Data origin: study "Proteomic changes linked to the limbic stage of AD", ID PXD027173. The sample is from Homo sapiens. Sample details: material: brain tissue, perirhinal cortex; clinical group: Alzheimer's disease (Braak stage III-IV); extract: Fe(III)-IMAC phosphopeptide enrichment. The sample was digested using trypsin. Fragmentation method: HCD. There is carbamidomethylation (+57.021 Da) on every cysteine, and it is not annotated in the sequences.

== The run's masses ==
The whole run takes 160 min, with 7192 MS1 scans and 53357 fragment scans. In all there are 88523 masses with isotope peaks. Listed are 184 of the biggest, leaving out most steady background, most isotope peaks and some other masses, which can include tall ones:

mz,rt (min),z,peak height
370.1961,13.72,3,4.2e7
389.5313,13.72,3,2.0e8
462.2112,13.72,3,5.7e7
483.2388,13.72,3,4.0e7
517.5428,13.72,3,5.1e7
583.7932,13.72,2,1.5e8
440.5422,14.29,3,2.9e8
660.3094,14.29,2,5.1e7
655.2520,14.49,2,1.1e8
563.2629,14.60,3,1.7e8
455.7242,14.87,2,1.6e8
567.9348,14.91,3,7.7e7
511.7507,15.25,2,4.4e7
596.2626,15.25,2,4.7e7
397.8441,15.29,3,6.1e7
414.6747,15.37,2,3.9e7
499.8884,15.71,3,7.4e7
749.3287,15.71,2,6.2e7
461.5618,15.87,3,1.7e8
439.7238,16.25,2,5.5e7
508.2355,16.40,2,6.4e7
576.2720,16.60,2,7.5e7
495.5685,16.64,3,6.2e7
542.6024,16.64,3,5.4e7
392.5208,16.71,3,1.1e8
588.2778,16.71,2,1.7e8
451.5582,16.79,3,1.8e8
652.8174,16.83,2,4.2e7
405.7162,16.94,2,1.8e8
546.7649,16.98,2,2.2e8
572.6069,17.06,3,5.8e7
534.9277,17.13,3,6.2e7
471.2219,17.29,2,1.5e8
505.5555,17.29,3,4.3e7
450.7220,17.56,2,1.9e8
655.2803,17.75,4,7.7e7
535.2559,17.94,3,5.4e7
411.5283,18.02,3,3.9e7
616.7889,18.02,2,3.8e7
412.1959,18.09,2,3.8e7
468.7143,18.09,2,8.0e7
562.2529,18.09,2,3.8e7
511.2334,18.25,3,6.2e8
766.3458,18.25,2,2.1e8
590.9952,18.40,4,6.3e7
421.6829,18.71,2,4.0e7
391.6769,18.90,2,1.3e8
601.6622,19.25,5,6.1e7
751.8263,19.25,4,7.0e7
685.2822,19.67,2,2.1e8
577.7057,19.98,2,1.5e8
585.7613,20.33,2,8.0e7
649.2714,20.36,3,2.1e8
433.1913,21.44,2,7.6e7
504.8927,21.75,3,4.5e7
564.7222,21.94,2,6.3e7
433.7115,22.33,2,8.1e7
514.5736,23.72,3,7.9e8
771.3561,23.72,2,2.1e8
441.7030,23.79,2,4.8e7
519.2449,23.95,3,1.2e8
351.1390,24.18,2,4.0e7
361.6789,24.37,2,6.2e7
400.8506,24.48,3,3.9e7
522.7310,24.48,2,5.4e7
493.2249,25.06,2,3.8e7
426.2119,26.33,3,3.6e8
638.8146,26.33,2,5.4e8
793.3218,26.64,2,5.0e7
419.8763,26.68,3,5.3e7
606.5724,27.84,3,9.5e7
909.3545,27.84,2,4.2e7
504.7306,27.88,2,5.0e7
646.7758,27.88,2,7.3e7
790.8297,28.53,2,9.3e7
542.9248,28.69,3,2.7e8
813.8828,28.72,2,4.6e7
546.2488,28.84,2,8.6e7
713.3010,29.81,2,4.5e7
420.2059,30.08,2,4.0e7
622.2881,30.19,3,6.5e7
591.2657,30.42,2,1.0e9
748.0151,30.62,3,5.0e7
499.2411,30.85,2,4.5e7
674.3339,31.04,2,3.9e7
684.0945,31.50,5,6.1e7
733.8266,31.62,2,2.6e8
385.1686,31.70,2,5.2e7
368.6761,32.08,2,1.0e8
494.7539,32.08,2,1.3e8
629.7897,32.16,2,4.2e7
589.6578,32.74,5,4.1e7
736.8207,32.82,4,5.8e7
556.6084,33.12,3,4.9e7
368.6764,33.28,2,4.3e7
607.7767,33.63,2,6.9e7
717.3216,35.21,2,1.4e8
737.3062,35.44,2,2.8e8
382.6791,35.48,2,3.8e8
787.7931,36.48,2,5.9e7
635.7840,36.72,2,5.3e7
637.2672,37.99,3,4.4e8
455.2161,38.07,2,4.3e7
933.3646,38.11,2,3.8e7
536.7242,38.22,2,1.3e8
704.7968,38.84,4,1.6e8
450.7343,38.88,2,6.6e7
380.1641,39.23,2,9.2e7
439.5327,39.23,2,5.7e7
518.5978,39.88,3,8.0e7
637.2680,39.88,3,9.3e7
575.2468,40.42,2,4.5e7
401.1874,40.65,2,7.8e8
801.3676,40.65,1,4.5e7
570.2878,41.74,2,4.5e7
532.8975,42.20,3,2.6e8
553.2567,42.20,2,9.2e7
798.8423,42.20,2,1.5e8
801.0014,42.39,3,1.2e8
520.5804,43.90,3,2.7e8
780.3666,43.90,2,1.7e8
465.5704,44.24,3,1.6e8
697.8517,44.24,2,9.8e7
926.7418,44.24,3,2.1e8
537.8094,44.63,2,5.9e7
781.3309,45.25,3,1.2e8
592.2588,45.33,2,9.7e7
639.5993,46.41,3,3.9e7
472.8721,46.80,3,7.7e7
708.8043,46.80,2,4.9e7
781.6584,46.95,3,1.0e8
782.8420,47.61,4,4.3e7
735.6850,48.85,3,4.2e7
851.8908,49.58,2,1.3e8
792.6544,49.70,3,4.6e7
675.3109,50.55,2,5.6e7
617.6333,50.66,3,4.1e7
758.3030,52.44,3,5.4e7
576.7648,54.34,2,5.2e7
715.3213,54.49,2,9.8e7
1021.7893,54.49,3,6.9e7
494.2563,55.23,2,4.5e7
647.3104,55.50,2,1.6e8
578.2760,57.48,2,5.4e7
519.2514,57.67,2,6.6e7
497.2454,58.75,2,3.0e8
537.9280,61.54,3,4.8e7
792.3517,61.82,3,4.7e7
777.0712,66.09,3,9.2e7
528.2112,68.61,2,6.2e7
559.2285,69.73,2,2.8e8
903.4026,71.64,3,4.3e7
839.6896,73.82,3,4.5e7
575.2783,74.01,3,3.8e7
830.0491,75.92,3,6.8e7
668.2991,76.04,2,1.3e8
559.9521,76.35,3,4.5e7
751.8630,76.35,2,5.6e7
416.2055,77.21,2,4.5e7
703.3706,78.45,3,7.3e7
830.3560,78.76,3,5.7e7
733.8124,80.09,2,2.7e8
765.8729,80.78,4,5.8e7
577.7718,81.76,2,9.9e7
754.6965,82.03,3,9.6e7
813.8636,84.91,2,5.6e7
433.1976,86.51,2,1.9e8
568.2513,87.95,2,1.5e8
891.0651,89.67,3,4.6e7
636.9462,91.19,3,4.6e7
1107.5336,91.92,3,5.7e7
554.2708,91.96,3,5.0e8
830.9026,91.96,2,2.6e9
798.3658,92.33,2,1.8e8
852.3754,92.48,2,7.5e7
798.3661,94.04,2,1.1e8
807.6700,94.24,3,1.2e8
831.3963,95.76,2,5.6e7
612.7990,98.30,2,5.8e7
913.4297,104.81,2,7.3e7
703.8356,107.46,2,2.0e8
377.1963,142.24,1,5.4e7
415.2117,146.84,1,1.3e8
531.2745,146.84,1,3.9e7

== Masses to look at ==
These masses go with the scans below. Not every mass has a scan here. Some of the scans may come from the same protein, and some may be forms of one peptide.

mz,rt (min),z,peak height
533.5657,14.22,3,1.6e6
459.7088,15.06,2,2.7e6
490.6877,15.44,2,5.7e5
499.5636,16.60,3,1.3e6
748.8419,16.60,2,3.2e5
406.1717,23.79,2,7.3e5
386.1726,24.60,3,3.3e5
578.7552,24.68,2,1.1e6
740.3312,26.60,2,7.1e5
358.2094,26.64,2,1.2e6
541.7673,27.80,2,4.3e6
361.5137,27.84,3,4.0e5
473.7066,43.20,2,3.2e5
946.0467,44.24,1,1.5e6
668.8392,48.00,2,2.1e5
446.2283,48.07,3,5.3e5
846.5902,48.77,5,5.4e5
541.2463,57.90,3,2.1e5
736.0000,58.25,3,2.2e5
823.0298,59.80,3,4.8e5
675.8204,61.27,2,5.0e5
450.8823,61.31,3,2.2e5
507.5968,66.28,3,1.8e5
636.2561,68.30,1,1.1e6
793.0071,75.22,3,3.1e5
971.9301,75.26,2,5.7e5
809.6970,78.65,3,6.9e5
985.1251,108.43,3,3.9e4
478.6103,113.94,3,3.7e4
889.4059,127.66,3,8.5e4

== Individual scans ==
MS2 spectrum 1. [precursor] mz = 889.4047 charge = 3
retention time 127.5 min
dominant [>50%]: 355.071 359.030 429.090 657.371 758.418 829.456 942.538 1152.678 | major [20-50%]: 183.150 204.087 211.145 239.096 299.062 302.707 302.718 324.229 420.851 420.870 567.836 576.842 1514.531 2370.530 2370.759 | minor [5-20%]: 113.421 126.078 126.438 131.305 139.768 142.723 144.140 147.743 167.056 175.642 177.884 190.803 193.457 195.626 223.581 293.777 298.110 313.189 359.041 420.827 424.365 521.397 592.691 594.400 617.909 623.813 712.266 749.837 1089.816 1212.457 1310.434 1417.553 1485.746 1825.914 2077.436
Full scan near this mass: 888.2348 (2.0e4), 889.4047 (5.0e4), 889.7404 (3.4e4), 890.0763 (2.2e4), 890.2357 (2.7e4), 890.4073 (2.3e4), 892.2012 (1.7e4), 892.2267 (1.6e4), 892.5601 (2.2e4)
Proposed peptide: AIQAGCS[Phospho]QDDDCLPLLATPAAVSGR
Probability: 90%
Other contenders: none in contention
Protein: Disks large-associated protein 3 (DLGAP3, O95886)
Labelled peaks: y7 at 657.37, y8 at 758.42, y9 at 829.46, y10 at 942.54, y12 at 1152.68, y12^2 at 576.84, b3 at 313.19, b13 at 1514.53, y12-18^2 at 567.84, int. LPL at 324.23

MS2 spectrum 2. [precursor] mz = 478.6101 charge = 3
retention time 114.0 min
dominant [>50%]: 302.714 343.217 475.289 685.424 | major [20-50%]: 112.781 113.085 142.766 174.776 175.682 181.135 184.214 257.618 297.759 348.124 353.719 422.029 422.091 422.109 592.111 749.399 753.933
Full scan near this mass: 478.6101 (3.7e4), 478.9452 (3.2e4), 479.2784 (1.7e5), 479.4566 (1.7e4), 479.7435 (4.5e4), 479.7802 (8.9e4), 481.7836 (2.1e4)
Proposed peptide: KLS[Phospho]LNIPIITGGK
Probability: 60%
Other contenders: none in contention
Protein: Ras-specific guanine nucleotide-releasing factor 1 (RASGRF1, Q13972), if the peptide is right
Labelled peaks: y5 at 475.29, y7 at 685.42, y7^2 at 343.22, b6 at 749.40, b2-17^2 at 113.09

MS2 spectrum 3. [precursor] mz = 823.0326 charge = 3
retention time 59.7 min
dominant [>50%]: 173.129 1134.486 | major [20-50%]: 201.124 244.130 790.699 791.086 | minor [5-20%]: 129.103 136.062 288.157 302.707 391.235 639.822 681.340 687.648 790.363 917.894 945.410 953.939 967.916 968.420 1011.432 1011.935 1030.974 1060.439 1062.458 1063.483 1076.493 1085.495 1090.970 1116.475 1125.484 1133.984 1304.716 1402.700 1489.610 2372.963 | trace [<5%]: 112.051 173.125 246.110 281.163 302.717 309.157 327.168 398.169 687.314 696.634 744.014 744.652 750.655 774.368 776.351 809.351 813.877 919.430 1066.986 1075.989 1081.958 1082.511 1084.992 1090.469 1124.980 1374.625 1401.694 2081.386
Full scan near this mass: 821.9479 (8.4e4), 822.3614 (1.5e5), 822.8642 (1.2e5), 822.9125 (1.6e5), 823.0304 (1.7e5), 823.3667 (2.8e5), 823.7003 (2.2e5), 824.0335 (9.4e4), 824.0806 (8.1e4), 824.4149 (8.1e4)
Proposed peptide: SISGTSTSEKPNSMDTANTS[Phospho]PFK
Probability: 75%
Other contenders: SISGTSTSEKPNSMDTANT[Phospho]SPFK (prob. 10%)
The site of the modification is ambiguous.
Protein: Ras GTPase-activating protein nGAP (RASAL2, Q9UJF2)
Labelled peaks under the best match: y3 at 391.24, y8 at 945.41, y9 at 1060.44, y13 at 1489.61, y14^2 at 809.35, y17^2 at 967.92, y18^2 at 1011.43, y20^2 at 1090.47, y21^2 at 1133.98, b2 at 201.12, b3 at 288.16, y1-18 at 129.10, y20-17^2 at 1081.96, y21-98^2 at 1084.99, y21-18^2 at 1124.98, b4-18 at 327.17, a2 at 173.13, int. SGT at 246.11, y17^2 13C at 968.42, y18^2 13C at 1011.94, y20^2 13C at 1090.97, y21-18^2 13C at 1125.48

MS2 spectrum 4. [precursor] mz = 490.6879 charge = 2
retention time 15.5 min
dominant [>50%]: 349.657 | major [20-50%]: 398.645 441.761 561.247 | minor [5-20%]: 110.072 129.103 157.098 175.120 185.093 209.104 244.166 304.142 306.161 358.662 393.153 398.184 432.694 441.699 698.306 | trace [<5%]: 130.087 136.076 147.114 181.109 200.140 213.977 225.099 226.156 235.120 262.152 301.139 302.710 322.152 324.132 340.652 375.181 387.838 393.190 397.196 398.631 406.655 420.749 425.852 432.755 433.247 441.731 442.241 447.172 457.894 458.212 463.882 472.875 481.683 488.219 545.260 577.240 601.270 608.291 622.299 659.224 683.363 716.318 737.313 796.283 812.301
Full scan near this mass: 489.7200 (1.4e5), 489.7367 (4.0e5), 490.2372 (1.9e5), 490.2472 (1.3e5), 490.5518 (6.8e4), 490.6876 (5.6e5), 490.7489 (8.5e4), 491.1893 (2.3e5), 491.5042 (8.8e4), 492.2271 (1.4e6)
Proposed peptide: SPHADS[Phospho]MR
Probability: 99%
Other contenders: none in contention
Protein: Ras-specific guanine nucleotide-releasing factor 1 (RASGRF1, Q13972)
Labelled peaks: y1 at 175.12, y2 at 306.16, y5 at 659.22, y6 at 796.28, y6^2 at 398.65, y7^2 at 447.17, b2 at 185.09, b3 at 322.15, b4 at 393.19, y5-98 at 561.25, y6-98 at 698.31, y6-98^2 at 349.66, y7-98^2 at 398.18, b3-18 at 304.14, b4-18 at 375.18, b6-98 at 577.24, a2 at 157.10, prec-98^2 at 441.70, prec-18^2 at 481.68, int. HA-28 at 181.11, int. HA at 209.10, int. PH at 235.12, int. HAD at 324.13, imm(H) at 110.07

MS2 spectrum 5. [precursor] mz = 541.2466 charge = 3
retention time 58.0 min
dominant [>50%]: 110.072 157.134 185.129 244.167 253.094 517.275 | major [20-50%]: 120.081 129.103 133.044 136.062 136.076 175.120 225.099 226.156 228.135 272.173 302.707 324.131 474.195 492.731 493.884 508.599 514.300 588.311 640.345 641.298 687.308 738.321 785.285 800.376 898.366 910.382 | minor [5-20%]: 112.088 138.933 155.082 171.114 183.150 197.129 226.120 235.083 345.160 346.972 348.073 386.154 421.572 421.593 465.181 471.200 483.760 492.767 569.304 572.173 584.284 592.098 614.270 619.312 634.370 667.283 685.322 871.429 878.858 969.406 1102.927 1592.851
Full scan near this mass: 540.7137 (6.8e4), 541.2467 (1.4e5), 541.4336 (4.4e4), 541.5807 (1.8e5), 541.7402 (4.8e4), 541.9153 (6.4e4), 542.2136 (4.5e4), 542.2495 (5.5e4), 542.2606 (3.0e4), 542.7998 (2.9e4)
Proposed peptide: DHAFLQFHNST[Phospho]PK
Probability: 50%
Other contenders: DHAFLQFHNS[Phospho]TPK (prob. 25%)
The site of the modification is ambiguous.
Protein: Voltage-dependent calcium channel gamma-3 subunit (CACNG3, O60359), if the peptide is right
Labelled peaks under the best match: y2 at 244.17, y7 at 910.38, y11^2 at 685.32, b2 at 253.09, b3 at 324.13, b4 at 471.20, b5 at 584.28, y1-18 at 129.10, y2-18 at 226.16, b2-18 at 235.08, a2 at 225.10, imm(H) at 110.07, imm(F) at 120.08

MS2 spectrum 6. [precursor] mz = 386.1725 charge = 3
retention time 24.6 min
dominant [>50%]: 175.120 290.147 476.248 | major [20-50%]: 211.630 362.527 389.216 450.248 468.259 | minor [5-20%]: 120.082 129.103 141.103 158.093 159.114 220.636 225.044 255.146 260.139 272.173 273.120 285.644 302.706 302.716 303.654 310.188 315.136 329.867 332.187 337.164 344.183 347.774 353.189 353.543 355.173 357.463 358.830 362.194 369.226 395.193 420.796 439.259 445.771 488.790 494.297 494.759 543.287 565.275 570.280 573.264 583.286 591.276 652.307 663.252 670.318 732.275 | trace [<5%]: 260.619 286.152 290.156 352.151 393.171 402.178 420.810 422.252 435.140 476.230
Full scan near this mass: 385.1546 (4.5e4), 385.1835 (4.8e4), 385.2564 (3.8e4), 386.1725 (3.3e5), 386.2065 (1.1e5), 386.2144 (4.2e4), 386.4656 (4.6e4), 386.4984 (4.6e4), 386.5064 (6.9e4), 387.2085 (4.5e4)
Proposed peptide: ERS[Phospho]LDSVDR
Probability: 99%
Other contenders: none in contention
Protein: Disks large-associated protein 3 (DLGAP3, O95886)
Labelled peaks: y1 at 175.12, y2 at 290.15, y3 at 389.22, y4 at 476.25, y5 at 591.28, b2 at 286.15, y1-17 at 158.09, y2-17 at 273.12, y5-18 at 573.26, b3-98 at 355.17, b3-18 at 435.14, b4-98 at 468.26, b5-98 at 583.29, b5-18 at 663.25, b6-98 at 670.32

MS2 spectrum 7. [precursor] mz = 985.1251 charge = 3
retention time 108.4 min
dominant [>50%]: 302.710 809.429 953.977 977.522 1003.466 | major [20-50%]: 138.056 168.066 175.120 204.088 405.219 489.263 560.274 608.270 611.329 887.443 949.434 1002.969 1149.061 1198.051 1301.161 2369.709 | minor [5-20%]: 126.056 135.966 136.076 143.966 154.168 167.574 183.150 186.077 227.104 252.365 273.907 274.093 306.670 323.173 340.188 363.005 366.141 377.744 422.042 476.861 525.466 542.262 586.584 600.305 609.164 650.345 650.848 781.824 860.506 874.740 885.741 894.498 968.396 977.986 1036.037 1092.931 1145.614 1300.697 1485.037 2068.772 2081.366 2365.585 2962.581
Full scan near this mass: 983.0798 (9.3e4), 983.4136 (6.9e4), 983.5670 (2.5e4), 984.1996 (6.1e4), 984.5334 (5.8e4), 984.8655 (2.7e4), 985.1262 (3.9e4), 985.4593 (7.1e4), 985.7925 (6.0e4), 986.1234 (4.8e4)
Proposed peptide: EGYPLPYEPPATDGS[Phospho]PGPAPAPTPGPGAGR
Probability: 80%
Other contenders: EGYPLPYEPPAT[Phospho]DGSPGPAPAPTPGPGAGR (prob. 10%)
The site of the modification is ambiguous.
Protein: Disks large-associated protein 3 (DLGAP3, O95886)
Labelled peaks under the best match: y1 at 175.12, y7 at 611.33, y9 at 809.43, y9^2 at 405.22, y11 at 977.52, y11^2 at 489.26, y13 at 1145.61, y15^2 at 650.35, y22^2 at 1002.97, b5 at 560.27, b8 at 949.43, y22-98^2 at 953.98, b5-18 at 542.26, int. PGPA at 323.17, int. PLPYE at 600.31, imm(Y) at 136.08, y15^2 13C at 650.85, y22^2 13C at 1003.47

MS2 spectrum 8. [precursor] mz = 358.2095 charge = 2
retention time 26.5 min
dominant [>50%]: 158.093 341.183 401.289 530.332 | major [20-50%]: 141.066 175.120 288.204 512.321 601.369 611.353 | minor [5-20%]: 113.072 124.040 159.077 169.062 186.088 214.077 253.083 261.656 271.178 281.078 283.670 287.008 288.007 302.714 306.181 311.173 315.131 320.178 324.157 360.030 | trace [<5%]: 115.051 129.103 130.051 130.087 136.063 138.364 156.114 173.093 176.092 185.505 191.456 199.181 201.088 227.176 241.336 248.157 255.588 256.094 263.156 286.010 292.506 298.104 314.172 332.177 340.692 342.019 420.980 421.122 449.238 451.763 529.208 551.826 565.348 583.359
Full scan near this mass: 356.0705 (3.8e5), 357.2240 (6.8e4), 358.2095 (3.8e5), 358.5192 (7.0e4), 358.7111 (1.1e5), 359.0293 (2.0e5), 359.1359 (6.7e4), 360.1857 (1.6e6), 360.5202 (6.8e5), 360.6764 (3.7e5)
Proposed peptide: GGAELLR
Probability: 65%
Other contenders: GGEALLR (prob. 5%)
These differ by one swap of neighbours.
Labelled peaks under the best match: y1 at 175.12, y2 at 288.20, y3 at 401.29, y4 at 530.33, y5 at 601.37, b2 at 115.05, b3 at 186.09, b4 at 315.13, y2-17 at 271.18, y4-18 at 512.32, y5-18 at 583.36, a3 at 158.09, int. AE-28 at 173.09, int. LL-28 at 199.18, int. AE at 201.09, int. LL at 227.18, int. AEL at 314.17

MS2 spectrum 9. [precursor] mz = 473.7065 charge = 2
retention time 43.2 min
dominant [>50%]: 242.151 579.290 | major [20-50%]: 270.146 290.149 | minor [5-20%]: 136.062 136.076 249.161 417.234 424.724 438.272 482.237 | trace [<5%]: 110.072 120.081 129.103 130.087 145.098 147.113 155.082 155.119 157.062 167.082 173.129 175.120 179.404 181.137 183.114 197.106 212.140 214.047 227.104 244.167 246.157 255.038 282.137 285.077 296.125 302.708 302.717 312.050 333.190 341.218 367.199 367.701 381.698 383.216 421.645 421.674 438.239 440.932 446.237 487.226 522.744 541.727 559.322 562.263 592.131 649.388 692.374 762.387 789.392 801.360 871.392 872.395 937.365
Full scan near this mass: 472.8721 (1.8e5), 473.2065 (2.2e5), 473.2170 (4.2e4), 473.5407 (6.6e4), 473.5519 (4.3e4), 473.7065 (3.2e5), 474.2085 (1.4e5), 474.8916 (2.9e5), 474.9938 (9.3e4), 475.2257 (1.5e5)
Proposed peptide: S[Phospho]SIPGYSR
Probability: 55%
Other contenders: SS[Phospho]IPGYSR (prob. 45%)
The site of the modification is ambiguous.
Protein: Disks large-associated protein 3 (DLGAP3, O95886)
Labelled peaks under the best match: y1 at 175.12, y4 at 482.24, y5 at 579.29, y5^2 at 290.15, y6 at 692.37, b2 at 255.04, y5-17 at 562.26, y7-17 at 762.39, y7-17^2 at 381.70, b2-98 at 157.06, b3-98 at 270.15, b4-98 at 367.20, int. PG at 155.08, imm(Y) at 136.08

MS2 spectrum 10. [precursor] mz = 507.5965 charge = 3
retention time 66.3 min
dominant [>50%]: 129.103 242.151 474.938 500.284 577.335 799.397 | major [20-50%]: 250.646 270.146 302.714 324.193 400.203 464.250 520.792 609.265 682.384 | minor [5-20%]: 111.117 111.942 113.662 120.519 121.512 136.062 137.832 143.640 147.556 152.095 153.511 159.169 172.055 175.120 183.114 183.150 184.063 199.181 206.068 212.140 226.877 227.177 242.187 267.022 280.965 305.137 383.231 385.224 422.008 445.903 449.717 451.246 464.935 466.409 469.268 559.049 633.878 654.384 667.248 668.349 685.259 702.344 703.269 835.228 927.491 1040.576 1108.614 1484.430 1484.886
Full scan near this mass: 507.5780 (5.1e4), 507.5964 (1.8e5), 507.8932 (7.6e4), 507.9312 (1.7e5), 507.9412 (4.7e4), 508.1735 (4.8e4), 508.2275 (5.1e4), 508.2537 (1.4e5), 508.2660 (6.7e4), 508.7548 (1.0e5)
Proposed peptide: S[Phospho]SIIIKPSDPVER
Probability: 50%
Other contenders: SS[Phospho]IIIKPSDPVER (prob. 50%)
The site of the modification is ambiguous.
Protein: Leucine zipper protein 1 (LUZP1, Q86V48)
Labelled peaks under the best match: y1 at 175.12, y4 at 500.28, y4^2 at 250.65, y6 at 702.34, y7 at 799.40, y7^2 at 400.20, y8 at 927.49, y8^2 at 464.25, y9 at 1040.58, y9^2 at 520.79, y10^2 at 577.34, y11^2 at 633.88, y3-18 at 385.22, b3-98 at 270.15, b4-98 at 383.23, prec-98^3 at 474.94, int. II-28 at 199.18, int. II at 227.18, int. IK at 242.19

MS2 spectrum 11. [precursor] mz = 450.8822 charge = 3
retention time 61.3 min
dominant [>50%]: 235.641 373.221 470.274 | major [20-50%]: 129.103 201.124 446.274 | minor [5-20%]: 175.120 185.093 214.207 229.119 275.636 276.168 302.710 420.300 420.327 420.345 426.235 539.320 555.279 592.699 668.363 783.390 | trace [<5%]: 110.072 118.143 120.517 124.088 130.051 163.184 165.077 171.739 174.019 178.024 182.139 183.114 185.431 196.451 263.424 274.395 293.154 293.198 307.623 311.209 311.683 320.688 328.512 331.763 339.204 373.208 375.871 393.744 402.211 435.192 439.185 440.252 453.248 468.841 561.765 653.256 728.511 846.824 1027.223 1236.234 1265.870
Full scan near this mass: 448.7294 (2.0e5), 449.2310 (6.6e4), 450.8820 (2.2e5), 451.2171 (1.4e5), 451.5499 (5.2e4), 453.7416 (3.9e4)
Proposed peptide: DLKS[Phospho]LEDPPTR
Probability: 99%
Other contenders: none in contention
Protein: Leucine zipper protein 1 (LUZP1, Q86V48)
Labelled peaks: y1 at 175.12, y2 at 276.17, y3 at 373.22, y4 at 470.27, y4^2 at 235.64, y5^2 at 293.15, y9^2 at 561.77, b2 at 229.12, y4-17 at 453.25, b3-18 at 339.20, b4-98 at 426.24, b5-98 at 539.32, b6-98 at 668.36, b7-98 at 783.39, a2 at 201.12, int. EDPP at 439.19

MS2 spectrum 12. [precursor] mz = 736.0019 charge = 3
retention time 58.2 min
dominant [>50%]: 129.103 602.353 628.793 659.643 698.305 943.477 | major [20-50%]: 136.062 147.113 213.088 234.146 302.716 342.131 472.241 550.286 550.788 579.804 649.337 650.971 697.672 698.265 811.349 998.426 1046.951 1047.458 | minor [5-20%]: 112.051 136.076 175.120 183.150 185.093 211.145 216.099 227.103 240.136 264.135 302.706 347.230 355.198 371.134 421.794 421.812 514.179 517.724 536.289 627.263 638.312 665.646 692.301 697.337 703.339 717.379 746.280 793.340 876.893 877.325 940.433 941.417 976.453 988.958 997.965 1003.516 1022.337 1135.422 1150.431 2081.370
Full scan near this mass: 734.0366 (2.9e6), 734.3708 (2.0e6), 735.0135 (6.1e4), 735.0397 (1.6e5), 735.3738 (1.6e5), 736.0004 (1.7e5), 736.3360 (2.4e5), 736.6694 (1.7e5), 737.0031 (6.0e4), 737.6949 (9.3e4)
Proposed peptide: IPDEGDTT[Phospho]PEKPEDPSALSK
Probability: 55%
Other contenders: IPDEGDT[Phospho]TPEKPEDPSALSK (prob. 45%)
The site of the modification is ambiguous.
Protein: Ras-specific guanine nucleotide-releasing factor 1 (RASGRF1, Q13972)
Labelled peaks under the best match: y1 at 147.11, y2 at 234.15, y3 at 347.23, y6 at 602.35, y7 at 717.38, y9 at 943.48, y9^2 at 472.24, y10^2 at 536.29, y12^2 at 649.34, y18^2 at 998.43, y19^2 at 1046.95, y19^3 at 698.31, b2 at 211.15, b6 at 627.26, b10 at 1135.42, y1-18 at 129.10, y19-98^2 at 997.97, b8-98 at 811.35, a2 at 183.15, prec-98^3 at 703.34, int. PDE at 342.13, int. PEK at 355.20, int. PDEGD at 514.18, y19^2 13C at 1047.46

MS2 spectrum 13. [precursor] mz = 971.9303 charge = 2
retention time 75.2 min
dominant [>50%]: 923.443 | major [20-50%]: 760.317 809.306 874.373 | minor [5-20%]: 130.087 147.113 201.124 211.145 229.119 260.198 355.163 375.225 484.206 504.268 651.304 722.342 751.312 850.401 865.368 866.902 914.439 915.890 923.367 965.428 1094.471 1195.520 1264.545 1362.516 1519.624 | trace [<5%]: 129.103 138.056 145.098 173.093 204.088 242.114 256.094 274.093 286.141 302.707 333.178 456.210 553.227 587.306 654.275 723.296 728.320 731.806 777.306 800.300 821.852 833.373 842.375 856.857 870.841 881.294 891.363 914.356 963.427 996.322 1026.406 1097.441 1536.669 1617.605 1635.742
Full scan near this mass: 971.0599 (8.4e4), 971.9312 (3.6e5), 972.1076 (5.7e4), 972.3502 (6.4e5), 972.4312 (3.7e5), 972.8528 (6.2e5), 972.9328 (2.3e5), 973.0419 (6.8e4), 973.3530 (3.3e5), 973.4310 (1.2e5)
Proposed peptide: LPVGSQCSVDLES[Phospho]ASGEK
Probability: 30%
Other contenders: LPVGSQCSVDLESAS[Phospho]GEK (prob. 25%)
The site of the modification is ambiguous.
Protein: Tenascin (TNC, P24821), if the peptide is right
Labelled peaks under the best match: y1 at 147.11, y3 at 333.18, b2 at 211.15, y1-18 at 129.10, y1-17 at 130.09, y10-17 at 1097.44, prec-17^2 at 963.43

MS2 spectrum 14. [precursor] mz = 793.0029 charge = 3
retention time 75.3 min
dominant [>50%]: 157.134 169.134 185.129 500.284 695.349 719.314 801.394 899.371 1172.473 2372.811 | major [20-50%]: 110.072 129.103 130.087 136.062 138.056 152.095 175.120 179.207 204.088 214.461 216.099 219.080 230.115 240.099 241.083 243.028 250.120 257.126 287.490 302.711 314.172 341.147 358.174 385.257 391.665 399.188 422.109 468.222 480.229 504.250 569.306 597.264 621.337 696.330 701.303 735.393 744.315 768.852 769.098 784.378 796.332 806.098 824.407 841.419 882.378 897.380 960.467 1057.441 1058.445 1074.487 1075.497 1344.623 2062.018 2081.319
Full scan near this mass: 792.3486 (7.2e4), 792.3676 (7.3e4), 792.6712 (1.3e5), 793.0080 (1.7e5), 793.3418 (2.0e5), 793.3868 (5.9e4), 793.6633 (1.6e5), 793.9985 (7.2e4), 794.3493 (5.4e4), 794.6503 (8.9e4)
Proposed peptide: QQTQQVQS[Phospho]PVDSATMS[Phospho]PVER via the M+1 peak
Probability: 99%
Other contenders: none in contention
Protein: Ras GTPase-activating protein nGAP (RASAL2, Q9UJF2)
Labelled peaks: y1 at 175.12, y4 at 500.28, y7 at 899.37, y9 at 1057.44, y10 at 1172.47, b2 at 257.13, b3 at 358.17, b7 at 841.42, y5-98 at 569.31, y7-98 at 801.39, y10-98 at 1074.49, y13-98^2 at 719.31, b2-17 at 240.10, b3-17 at 341.15, b4-18 at 468.22, b5-17 at 597.26, b6-18 at 695.35, b6-17 at 696.33, int. PVDS at 399.19, y9 13C at 1058.45, y10-98 13C at 1075.50

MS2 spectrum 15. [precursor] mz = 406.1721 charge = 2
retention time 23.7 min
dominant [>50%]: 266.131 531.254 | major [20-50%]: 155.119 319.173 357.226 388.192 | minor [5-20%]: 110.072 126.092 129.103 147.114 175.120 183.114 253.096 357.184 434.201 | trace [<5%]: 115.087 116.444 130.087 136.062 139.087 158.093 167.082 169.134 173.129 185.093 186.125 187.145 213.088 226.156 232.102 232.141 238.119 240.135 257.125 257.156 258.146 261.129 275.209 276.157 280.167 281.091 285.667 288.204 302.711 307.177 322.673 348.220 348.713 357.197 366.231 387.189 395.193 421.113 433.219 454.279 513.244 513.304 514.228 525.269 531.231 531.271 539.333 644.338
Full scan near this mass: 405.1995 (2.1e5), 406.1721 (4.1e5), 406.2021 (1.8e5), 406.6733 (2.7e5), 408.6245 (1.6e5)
Proposed peptide: S[Phospho]LPDSGR
Probability: 99%
Other contenders: none in contention
Protein: Disks large-associated protein 3 (DLGAP3, O95886)
Labelled peaks: y1 at 175.12, y2 at 232.14, y3 at 319.17, y4 at 434.20, y5 at 531.25, y5^2 at 266.13, y6 at 644.34, y6^2 at 322.67, b2 at 281.09, y1-17 at 158.09, y5-18 at 513.24, y5-17 at 514.23, y5-18^2 at 257.13, b2-98 at 183.11, b3-98 at 280.17, b4-98 at 395.19, a2 at 253.10, prec-98^2 at 357.18, int. PD-28 at 185.09, int. PD at 213.09

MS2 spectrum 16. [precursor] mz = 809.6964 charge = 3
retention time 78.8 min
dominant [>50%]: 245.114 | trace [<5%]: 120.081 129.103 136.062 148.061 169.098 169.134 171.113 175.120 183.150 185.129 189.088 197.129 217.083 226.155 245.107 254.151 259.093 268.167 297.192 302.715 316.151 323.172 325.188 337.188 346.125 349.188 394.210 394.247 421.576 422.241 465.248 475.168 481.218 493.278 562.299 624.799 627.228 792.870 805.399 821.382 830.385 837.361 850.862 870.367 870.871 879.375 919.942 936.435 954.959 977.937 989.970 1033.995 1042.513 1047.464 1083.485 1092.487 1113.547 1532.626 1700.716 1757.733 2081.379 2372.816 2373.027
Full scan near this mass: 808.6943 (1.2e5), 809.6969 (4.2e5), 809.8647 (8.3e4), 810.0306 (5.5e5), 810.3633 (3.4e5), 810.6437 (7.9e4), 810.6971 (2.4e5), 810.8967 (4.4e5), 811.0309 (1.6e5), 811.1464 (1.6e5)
Proposed peptide: SEEETS[Phospho]PLVTHQNPAGPVASAPE
Probability: 70%
Other contenders: SEEET[Phospho]SPLVTHQNPAGPVASAPE (prob. 10%); SEEETSPLVT[Phospho]HQNPAGPVASAPE (prob. 10%)
The site of the modification is ambiguous.
Protein: Neutral amino acid transporter A (SLC1A4, P43007)
Labelled peaks under the best match: y1 at 148.06, y2 at 245.11, y3 at 316.15, b2 at 217.08, b3 at 346.13, b4 at 475.17, b13 at 1532.63, b15 at 1700.72, b15^2 at 850.86, b16 at 1757.73, b16^2 at 879.38, b16-98^2 at 830.39, b16-18^2 at 870.37, b16-17^2 at 870.87, b20-18^2 at 1047.46, b21-17^2 at 1083.49, a2 at 189.09, int. PA at 169.10, int. PV-28 at 169.13, int. VA at 171.11, int. PV at 197.13, int. GPV at 254.15, int. EE at 259.09, int. PVA at 268.17, int. PAGP at 323.17, int. AGPV at 325.19, int. PAGPV at 422.24, int. THQN at 481.22, int. PAGPVA at 493.28

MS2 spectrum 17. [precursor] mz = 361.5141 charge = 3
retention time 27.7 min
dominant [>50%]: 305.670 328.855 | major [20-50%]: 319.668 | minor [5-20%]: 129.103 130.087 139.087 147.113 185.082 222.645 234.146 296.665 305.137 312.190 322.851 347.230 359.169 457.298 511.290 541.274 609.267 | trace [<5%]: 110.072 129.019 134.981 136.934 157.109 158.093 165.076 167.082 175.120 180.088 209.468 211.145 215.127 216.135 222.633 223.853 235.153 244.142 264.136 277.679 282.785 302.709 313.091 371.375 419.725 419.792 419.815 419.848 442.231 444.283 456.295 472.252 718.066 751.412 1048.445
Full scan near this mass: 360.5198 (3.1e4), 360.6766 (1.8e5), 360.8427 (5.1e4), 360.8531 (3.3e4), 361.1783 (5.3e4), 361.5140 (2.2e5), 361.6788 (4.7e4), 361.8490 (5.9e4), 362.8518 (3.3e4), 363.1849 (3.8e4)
Proposed peptide: SRDLS[Phospho]PISK
Probability: 99%
Other contenders: none in contention
Protein: Voltage-dependent calcium channel gamma-3 subunit (CACNG3, O60359)
Labelled peaks: y1 at 147.11, y2 at 234.15, y3 at 347.23, y4 at 444.28, y4^2 at 222.65, b2 at 244.14, b3 at 359.17, b3^2 at 180.09, b4 at 472.25, y1-18 at 129.10, y1-17 at 130.09, y2-18 at 216.14, b5-98 at 541.27, b6-98^2 at 319.67, b7-98 at 751.41, b8-98^2 at 419.73, prec-98^3 at 328.86, int. PI at 211.15

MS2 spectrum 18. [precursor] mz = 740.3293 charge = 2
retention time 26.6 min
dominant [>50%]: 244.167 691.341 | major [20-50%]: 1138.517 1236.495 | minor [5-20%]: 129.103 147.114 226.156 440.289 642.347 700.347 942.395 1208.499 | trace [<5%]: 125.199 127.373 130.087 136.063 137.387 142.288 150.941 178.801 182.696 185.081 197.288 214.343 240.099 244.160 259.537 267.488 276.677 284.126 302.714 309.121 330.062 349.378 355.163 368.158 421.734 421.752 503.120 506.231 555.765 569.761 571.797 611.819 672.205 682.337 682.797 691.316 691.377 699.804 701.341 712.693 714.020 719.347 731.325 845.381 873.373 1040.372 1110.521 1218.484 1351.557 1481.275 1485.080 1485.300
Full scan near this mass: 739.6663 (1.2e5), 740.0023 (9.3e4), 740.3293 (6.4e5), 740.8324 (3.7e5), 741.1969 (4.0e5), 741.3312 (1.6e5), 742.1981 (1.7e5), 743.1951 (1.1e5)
Proposed peptide: [Gln->pyro-Glu]-QQSSSSRES[Phospho]PVPK
Probability: 85%
Other contenders: none in contention
Protein: Ras GTPase-activating protein nGAP (RASAL2, Q9UJF2)
Labelled peaks: y1 at 147.11, y2 at 244.17, y4 at 440.29, b2 at 240.10, b8 at 873.37, b9 at 1040.37, b11 at 1236.50, y1-18 at 129.10, y1-17 at 130.09, y2-18 at 226.16, y11-98^2 at 571.80, b3-18 at 309.12, b9-98 at 942.40, b11-98 at 1138.52, b11-18 at 1218.48, b11-98^2 at 569.76, a8 at 845.38, a11 at 1208.50, prec-98^2 at 691.34, prec-18^2 at 731.33

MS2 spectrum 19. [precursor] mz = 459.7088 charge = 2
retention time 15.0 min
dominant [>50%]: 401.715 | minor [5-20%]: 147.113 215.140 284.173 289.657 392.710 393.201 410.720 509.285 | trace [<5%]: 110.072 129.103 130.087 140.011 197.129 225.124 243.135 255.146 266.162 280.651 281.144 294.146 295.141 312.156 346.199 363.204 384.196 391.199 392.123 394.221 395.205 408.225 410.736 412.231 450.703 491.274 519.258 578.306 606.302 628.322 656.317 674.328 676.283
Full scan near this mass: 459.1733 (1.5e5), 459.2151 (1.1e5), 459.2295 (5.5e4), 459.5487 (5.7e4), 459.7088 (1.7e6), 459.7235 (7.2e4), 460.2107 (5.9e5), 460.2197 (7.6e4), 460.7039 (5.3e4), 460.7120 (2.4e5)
Proposed peptide: ELS[Phospho]PQHK
Probability: 99%
Other contenders: none in contention
Protein: Leucine zipper protein 1 (LUZP1, Q86V48)
Labelled peaks: y1 at 147.11, y2 at 284.17, y3 at 412.23, y4 at 509.29, y4^2 at 255.15, y5 at 676.28, b2 at 243.14, y1-18 at 129.10, y1-17 at 130.09, y2-18 at 266.16, y3-18 at 394.22, y3-17 at 395.21, y4-18 at 491.27, y5-98 at 578.31, y5-98^2 at 289.66, y6-98^2 at 346.20, b2-18 at 225.12, b3-98 at 312.16, b3-18 at 392.12, b6-98 at 674.33, a2 at 215.14, prec-98^2 at 410.72, prec-18^2 at 450.70, imm(H) at 110.07

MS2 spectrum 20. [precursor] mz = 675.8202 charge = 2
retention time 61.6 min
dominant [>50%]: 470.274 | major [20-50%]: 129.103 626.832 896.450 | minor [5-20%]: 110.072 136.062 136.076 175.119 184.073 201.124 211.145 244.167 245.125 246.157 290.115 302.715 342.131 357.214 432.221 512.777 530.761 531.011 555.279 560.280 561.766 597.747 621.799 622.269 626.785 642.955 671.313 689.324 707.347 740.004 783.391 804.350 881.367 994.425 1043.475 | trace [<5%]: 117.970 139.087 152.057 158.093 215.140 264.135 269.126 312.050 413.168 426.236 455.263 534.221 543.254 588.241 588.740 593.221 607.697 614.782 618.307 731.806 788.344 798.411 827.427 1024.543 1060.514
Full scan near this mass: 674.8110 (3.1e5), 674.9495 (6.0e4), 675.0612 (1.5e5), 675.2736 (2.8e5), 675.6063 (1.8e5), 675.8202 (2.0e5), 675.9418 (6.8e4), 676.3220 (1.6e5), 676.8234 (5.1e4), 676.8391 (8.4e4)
Same neutral mass as scan 11, in a different charge state and at about the same time. The peaks in common include scan 11's y1, y4 and y9^2.
Proposed peptide: DLKS[Phospho]LEDPPTR
Probability: 99%
Other contenders: none in contention
Protein: Leucine zipper protein 1 (LUZP1, Q86V48)
Labelled peaks: y1 at 175.12, y4 at 470.27, y7 at 827.43, y8 at 994.43, y9^2 at 561.77, y10^2 at 618.31, b3 at 357.21, b7 at 881.37, y1-17 at 158.09, y8-98 at 896.45, y9-98 at 1024.54, y9-98^2 at 512.78, b4-98 at 426.24, b7-98 at 783.39, a2 at 201.12, prec-98^2 at 626.83, int. EDP at 342.13

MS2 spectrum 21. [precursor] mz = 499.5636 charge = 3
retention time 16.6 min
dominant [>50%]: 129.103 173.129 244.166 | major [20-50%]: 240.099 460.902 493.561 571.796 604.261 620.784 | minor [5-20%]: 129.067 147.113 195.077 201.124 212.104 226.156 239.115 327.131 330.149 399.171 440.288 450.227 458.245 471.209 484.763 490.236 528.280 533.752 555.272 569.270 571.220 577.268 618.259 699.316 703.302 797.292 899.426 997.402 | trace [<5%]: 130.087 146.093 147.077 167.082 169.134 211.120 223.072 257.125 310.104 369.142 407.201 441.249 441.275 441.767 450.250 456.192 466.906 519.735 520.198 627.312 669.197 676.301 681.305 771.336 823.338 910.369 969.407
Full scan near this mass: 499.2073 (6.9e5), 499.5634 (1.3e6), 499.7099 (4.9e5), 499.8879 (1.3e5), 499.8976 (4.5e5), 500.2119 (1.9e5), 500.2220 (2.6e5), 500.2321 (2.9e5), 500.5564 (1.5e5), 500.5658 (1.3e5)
Relative to scan 18, this peptide measures about 17.02 Da heavier. The peaks in common include scan 18's y1, y2 and y4. Moved by the same mass: scan 18's b2 to 257.13.
Proposed peptide: QQSSSSRES[Phospho]PVPK
Probability: 85%
Other contenders: QQSSSS[Phospho]RESPVPK (prob. 10%)
The site of the modification is ambiguous.
Protein: Ras GTPase-activating protein nGAP (RASAL2, Q9UJF2)
Labelled peaks under the best match: y1 at 147.11, y2 at 244.17, y4 at 440.29, y8^2 at 490.24, y9^2 at 533.75, y10^2 at 577.27, y11^2 at 620.78, b2 at 257.13, y1-18 at 129.10, y1-17 at 130.09, y2-18 at 226.16, y8-98^2 at 441.25, y9-98^2 at 484.76, y10-98^2 at 528.28, y11-98^2 at 571.80, y12-17^2 at 676.30, b2-18 at 239.12, b2-17 at 240.10, b3-17 at 327.13, b9-18^2 at 520.20, b11-18^2 at 618.26, prec-98^3 at 466.91, prec-18^3 at 493.56

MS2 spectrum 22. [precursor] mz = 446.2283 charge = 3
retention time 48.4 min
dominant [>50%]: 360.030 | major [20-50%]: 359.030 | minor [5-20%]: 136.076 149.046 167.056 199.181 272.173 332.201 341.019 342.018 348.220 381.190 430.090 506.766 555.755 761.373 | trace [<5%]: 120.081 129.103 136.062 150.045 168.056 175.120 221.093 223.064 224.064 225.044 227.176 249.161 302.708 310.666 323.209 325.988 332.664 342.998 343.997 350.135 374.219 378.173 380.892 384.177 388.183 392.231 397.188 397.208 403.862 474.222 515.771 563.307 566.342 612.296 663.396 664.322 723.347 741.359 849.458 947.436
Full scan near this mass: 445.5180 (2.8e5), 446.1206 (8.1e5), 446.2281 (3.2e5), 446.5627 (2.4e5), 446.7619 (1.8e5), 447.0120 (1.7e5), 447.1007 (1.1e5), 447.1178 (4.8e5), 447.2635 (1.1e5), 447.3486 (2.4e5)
Proposed peptide: LLYGEPPKS[Phospho]PR
Probability: 99%
Other contenders: none in contention
Protein: Ras-specific guanine nucleotide-releasing factor 1 (RASGRF1, Q13972)
Labelled peaks: y1 at 175.12, y2 at 272.17, y5 at 664.32, y5^2 at 332.66, y6 at 761.37, y6^2 at 381.19, y8 at 947.44, y8^2 at 474.22, y9^2 at 555.76, y10^2 at 612.30, b2 at 227.18, y5-98 at 566.34, y6-98 at 663.40, y6-98^2 at 332.20, y8-98 at 849.46, y9-98^2 at 506.77, y10-98^2 at 563.31, a2 at 199.18, int. PPK at 323.21, int. YGE at 350.14, imm(Y) at 136.08

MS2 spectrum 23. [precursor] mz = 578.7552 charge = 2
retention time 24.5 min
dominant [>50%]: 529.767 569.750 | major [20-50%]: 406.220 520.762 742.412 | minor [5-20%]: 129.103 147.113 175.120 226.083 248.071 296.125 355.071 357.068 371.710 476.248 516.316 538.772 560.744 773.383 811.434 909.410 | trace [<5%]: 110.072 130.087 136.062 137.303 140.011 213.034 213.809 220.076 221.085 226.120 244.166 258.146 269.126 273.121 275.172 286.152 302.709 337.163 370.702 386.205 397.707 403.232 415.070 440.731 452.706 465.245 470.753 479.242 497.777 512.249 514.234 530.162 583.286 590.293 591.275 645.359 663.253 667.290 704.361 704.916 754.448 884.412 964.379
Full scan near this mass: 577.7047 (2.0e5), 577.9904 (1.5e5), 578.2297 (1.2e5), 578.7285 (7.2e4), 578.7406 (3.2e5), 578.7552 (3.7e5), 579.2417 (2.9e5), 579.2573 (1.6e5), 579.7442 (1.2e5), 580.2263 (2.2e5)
Same neutral mass as scan 6, in a different charge state and at about the same time. Recurring here: scan 6's b2, y1, y4 and y5.
Proposed peptide: ERS[Phospho]LDSVDR
Probability: 99%
Other contenders: none in contention
Protein: Disks large-associated protein 3 (DLGAP3, O95886)
Labelled peaks: y1 at 175.12, y4 at 476.25, y5 at 591.28, y6 at 704.36, y8^2 at 514.23, b2 at 286.15, y2-17 at 273.12, y7-98 at 773.38, y8-98^2 at 465.25, b2-17 at 269.13, b5-98 at 583.29, b5-18 at 663.25, b8-98 at 884.41, b8-18 at 964.38, prec-98^2 at 529.77, prec-18^2 at 569.75

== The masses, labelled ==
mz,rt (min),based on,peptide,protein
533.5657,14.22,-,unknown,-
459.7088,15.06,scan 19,ELS[Phospho]PQHK,LUZP1
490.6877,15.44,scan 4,SPHADS[Phospho]MR,RASGRF1
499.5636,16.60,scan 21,QQSSSSRES[Phospho]PVPK (site uncertain),RASAL2
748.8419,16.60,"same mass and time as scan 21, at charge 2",QQSSSSRES[Phospho]PVPK (site uncertain),RASAL2
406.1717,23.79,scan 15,S[Phospho]LPDSGR,DLGAP3
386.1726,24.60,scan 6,ERS[Phospho]LDSVDR,DLGAP3
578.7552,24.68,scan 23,ERS[Phospho]LDSVDR,DLGAP3
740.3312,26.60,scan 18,[Gln->pyro-Glu]-QQSSSSRES[Phospho]PVPK,RASAL2
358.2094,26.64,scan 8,GGAELLR (uncertain),-
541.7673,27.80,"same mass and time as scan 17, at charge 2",SRDLS[Phospho]PISK,CACNG3
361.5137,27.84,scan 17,SRDLS[Phospho]PISK,CACNG3
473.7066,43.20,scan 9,S[Phospho]SIPGYSR (site uncertain),DLGAP3
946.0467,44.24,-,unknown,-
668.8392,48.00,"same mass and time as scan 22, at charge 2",LLYGEPPKS[Phospho]PR,RASGRF1
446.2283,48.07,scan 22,LLYGEPPKS[Phospho]PR,RASGRF1
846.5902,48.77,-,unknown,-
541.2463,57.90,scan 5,DHAFLQFHNST[Phospho]PK (uncertain),"CACNG3, if the peptide is right"
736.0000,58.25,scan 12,IPDEGDTT[Phospho]PEKPEDPSALSK (site uncertain),RASGRF1
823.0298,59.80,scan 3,SISGTSTSEKPNSMDTANTS[Phospho]PFK (site uncertain),RASAL2
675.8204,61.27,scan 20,DLKS[Phospho]LEDPPTR,LUZP1
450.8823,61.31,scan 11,DLKS[Phospho]LEDPPTR,LUZP1
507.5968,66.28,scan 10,S[Phospho]SIIIKPSDPVER (site uncertain),LUZP1
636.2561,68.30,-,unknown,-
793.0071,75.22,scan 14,QQTQQVQS[Phospho]PVDSATMS[Phospho]PVER via the M+1 peak,RASAL2
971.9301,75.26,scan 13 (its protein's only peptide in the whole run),LPVGSQCSVDLES[Phospho]ASGEK (only a guess),"TNC, if the peptide is right (rests on one peptide)"
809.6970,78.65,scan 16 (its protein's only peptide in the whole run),SEEETS[Phospho]PLVTHQNPAGPVASAPE (site uncertain),SLC1A4 (rests on one peptide)
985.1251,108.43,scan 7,EGYPLPYEPPATDGS[Phospho]PGPAPAPTPGPGAGR (site uncertain),DLGAP3
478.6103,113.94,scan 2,KLS[Phospho]LNIPIITGGK (uncertain),"RASGRF1, if the peptide is right"
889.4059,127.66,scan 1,AIQAGCS[Phospho]QDDDCLPLLATPAAVSGR,DLGAP3

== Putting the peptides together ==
- Scans 1, 6, 7, 9, 15 and 23: 5 peptides of Disks large-associated protein 3 (DLGAP3, O95886). These scans cover residues 449-456, 506-530, 741-770, 781-787 and 930-938 of its 979 residues.
- Scans 3, 14, 18 and 21: 3 peptides of Ras GTPase-activating protein nGAP (RASAL2, Q9UJF2). These scans cover residues 16-38, 920-932 and 939-958 of its 1139 residues.
- Scans 4, 12 and 22: 3 peptides of Ras-specific guanine nucleotide-releasing factor 1 (RASGRF1, Q13972). These scans cover residues 232-239, 722-732 and 812-831 of its 1273 residues. Scan 2 may belong here too.
- Scans 10, 11, 19 and 20: 3 peptides of Leucine zipper protein 1 (LUZP1, Q86V48). These scans cover residues 392-398, 877-889 and 929-939 of its 1076 residues.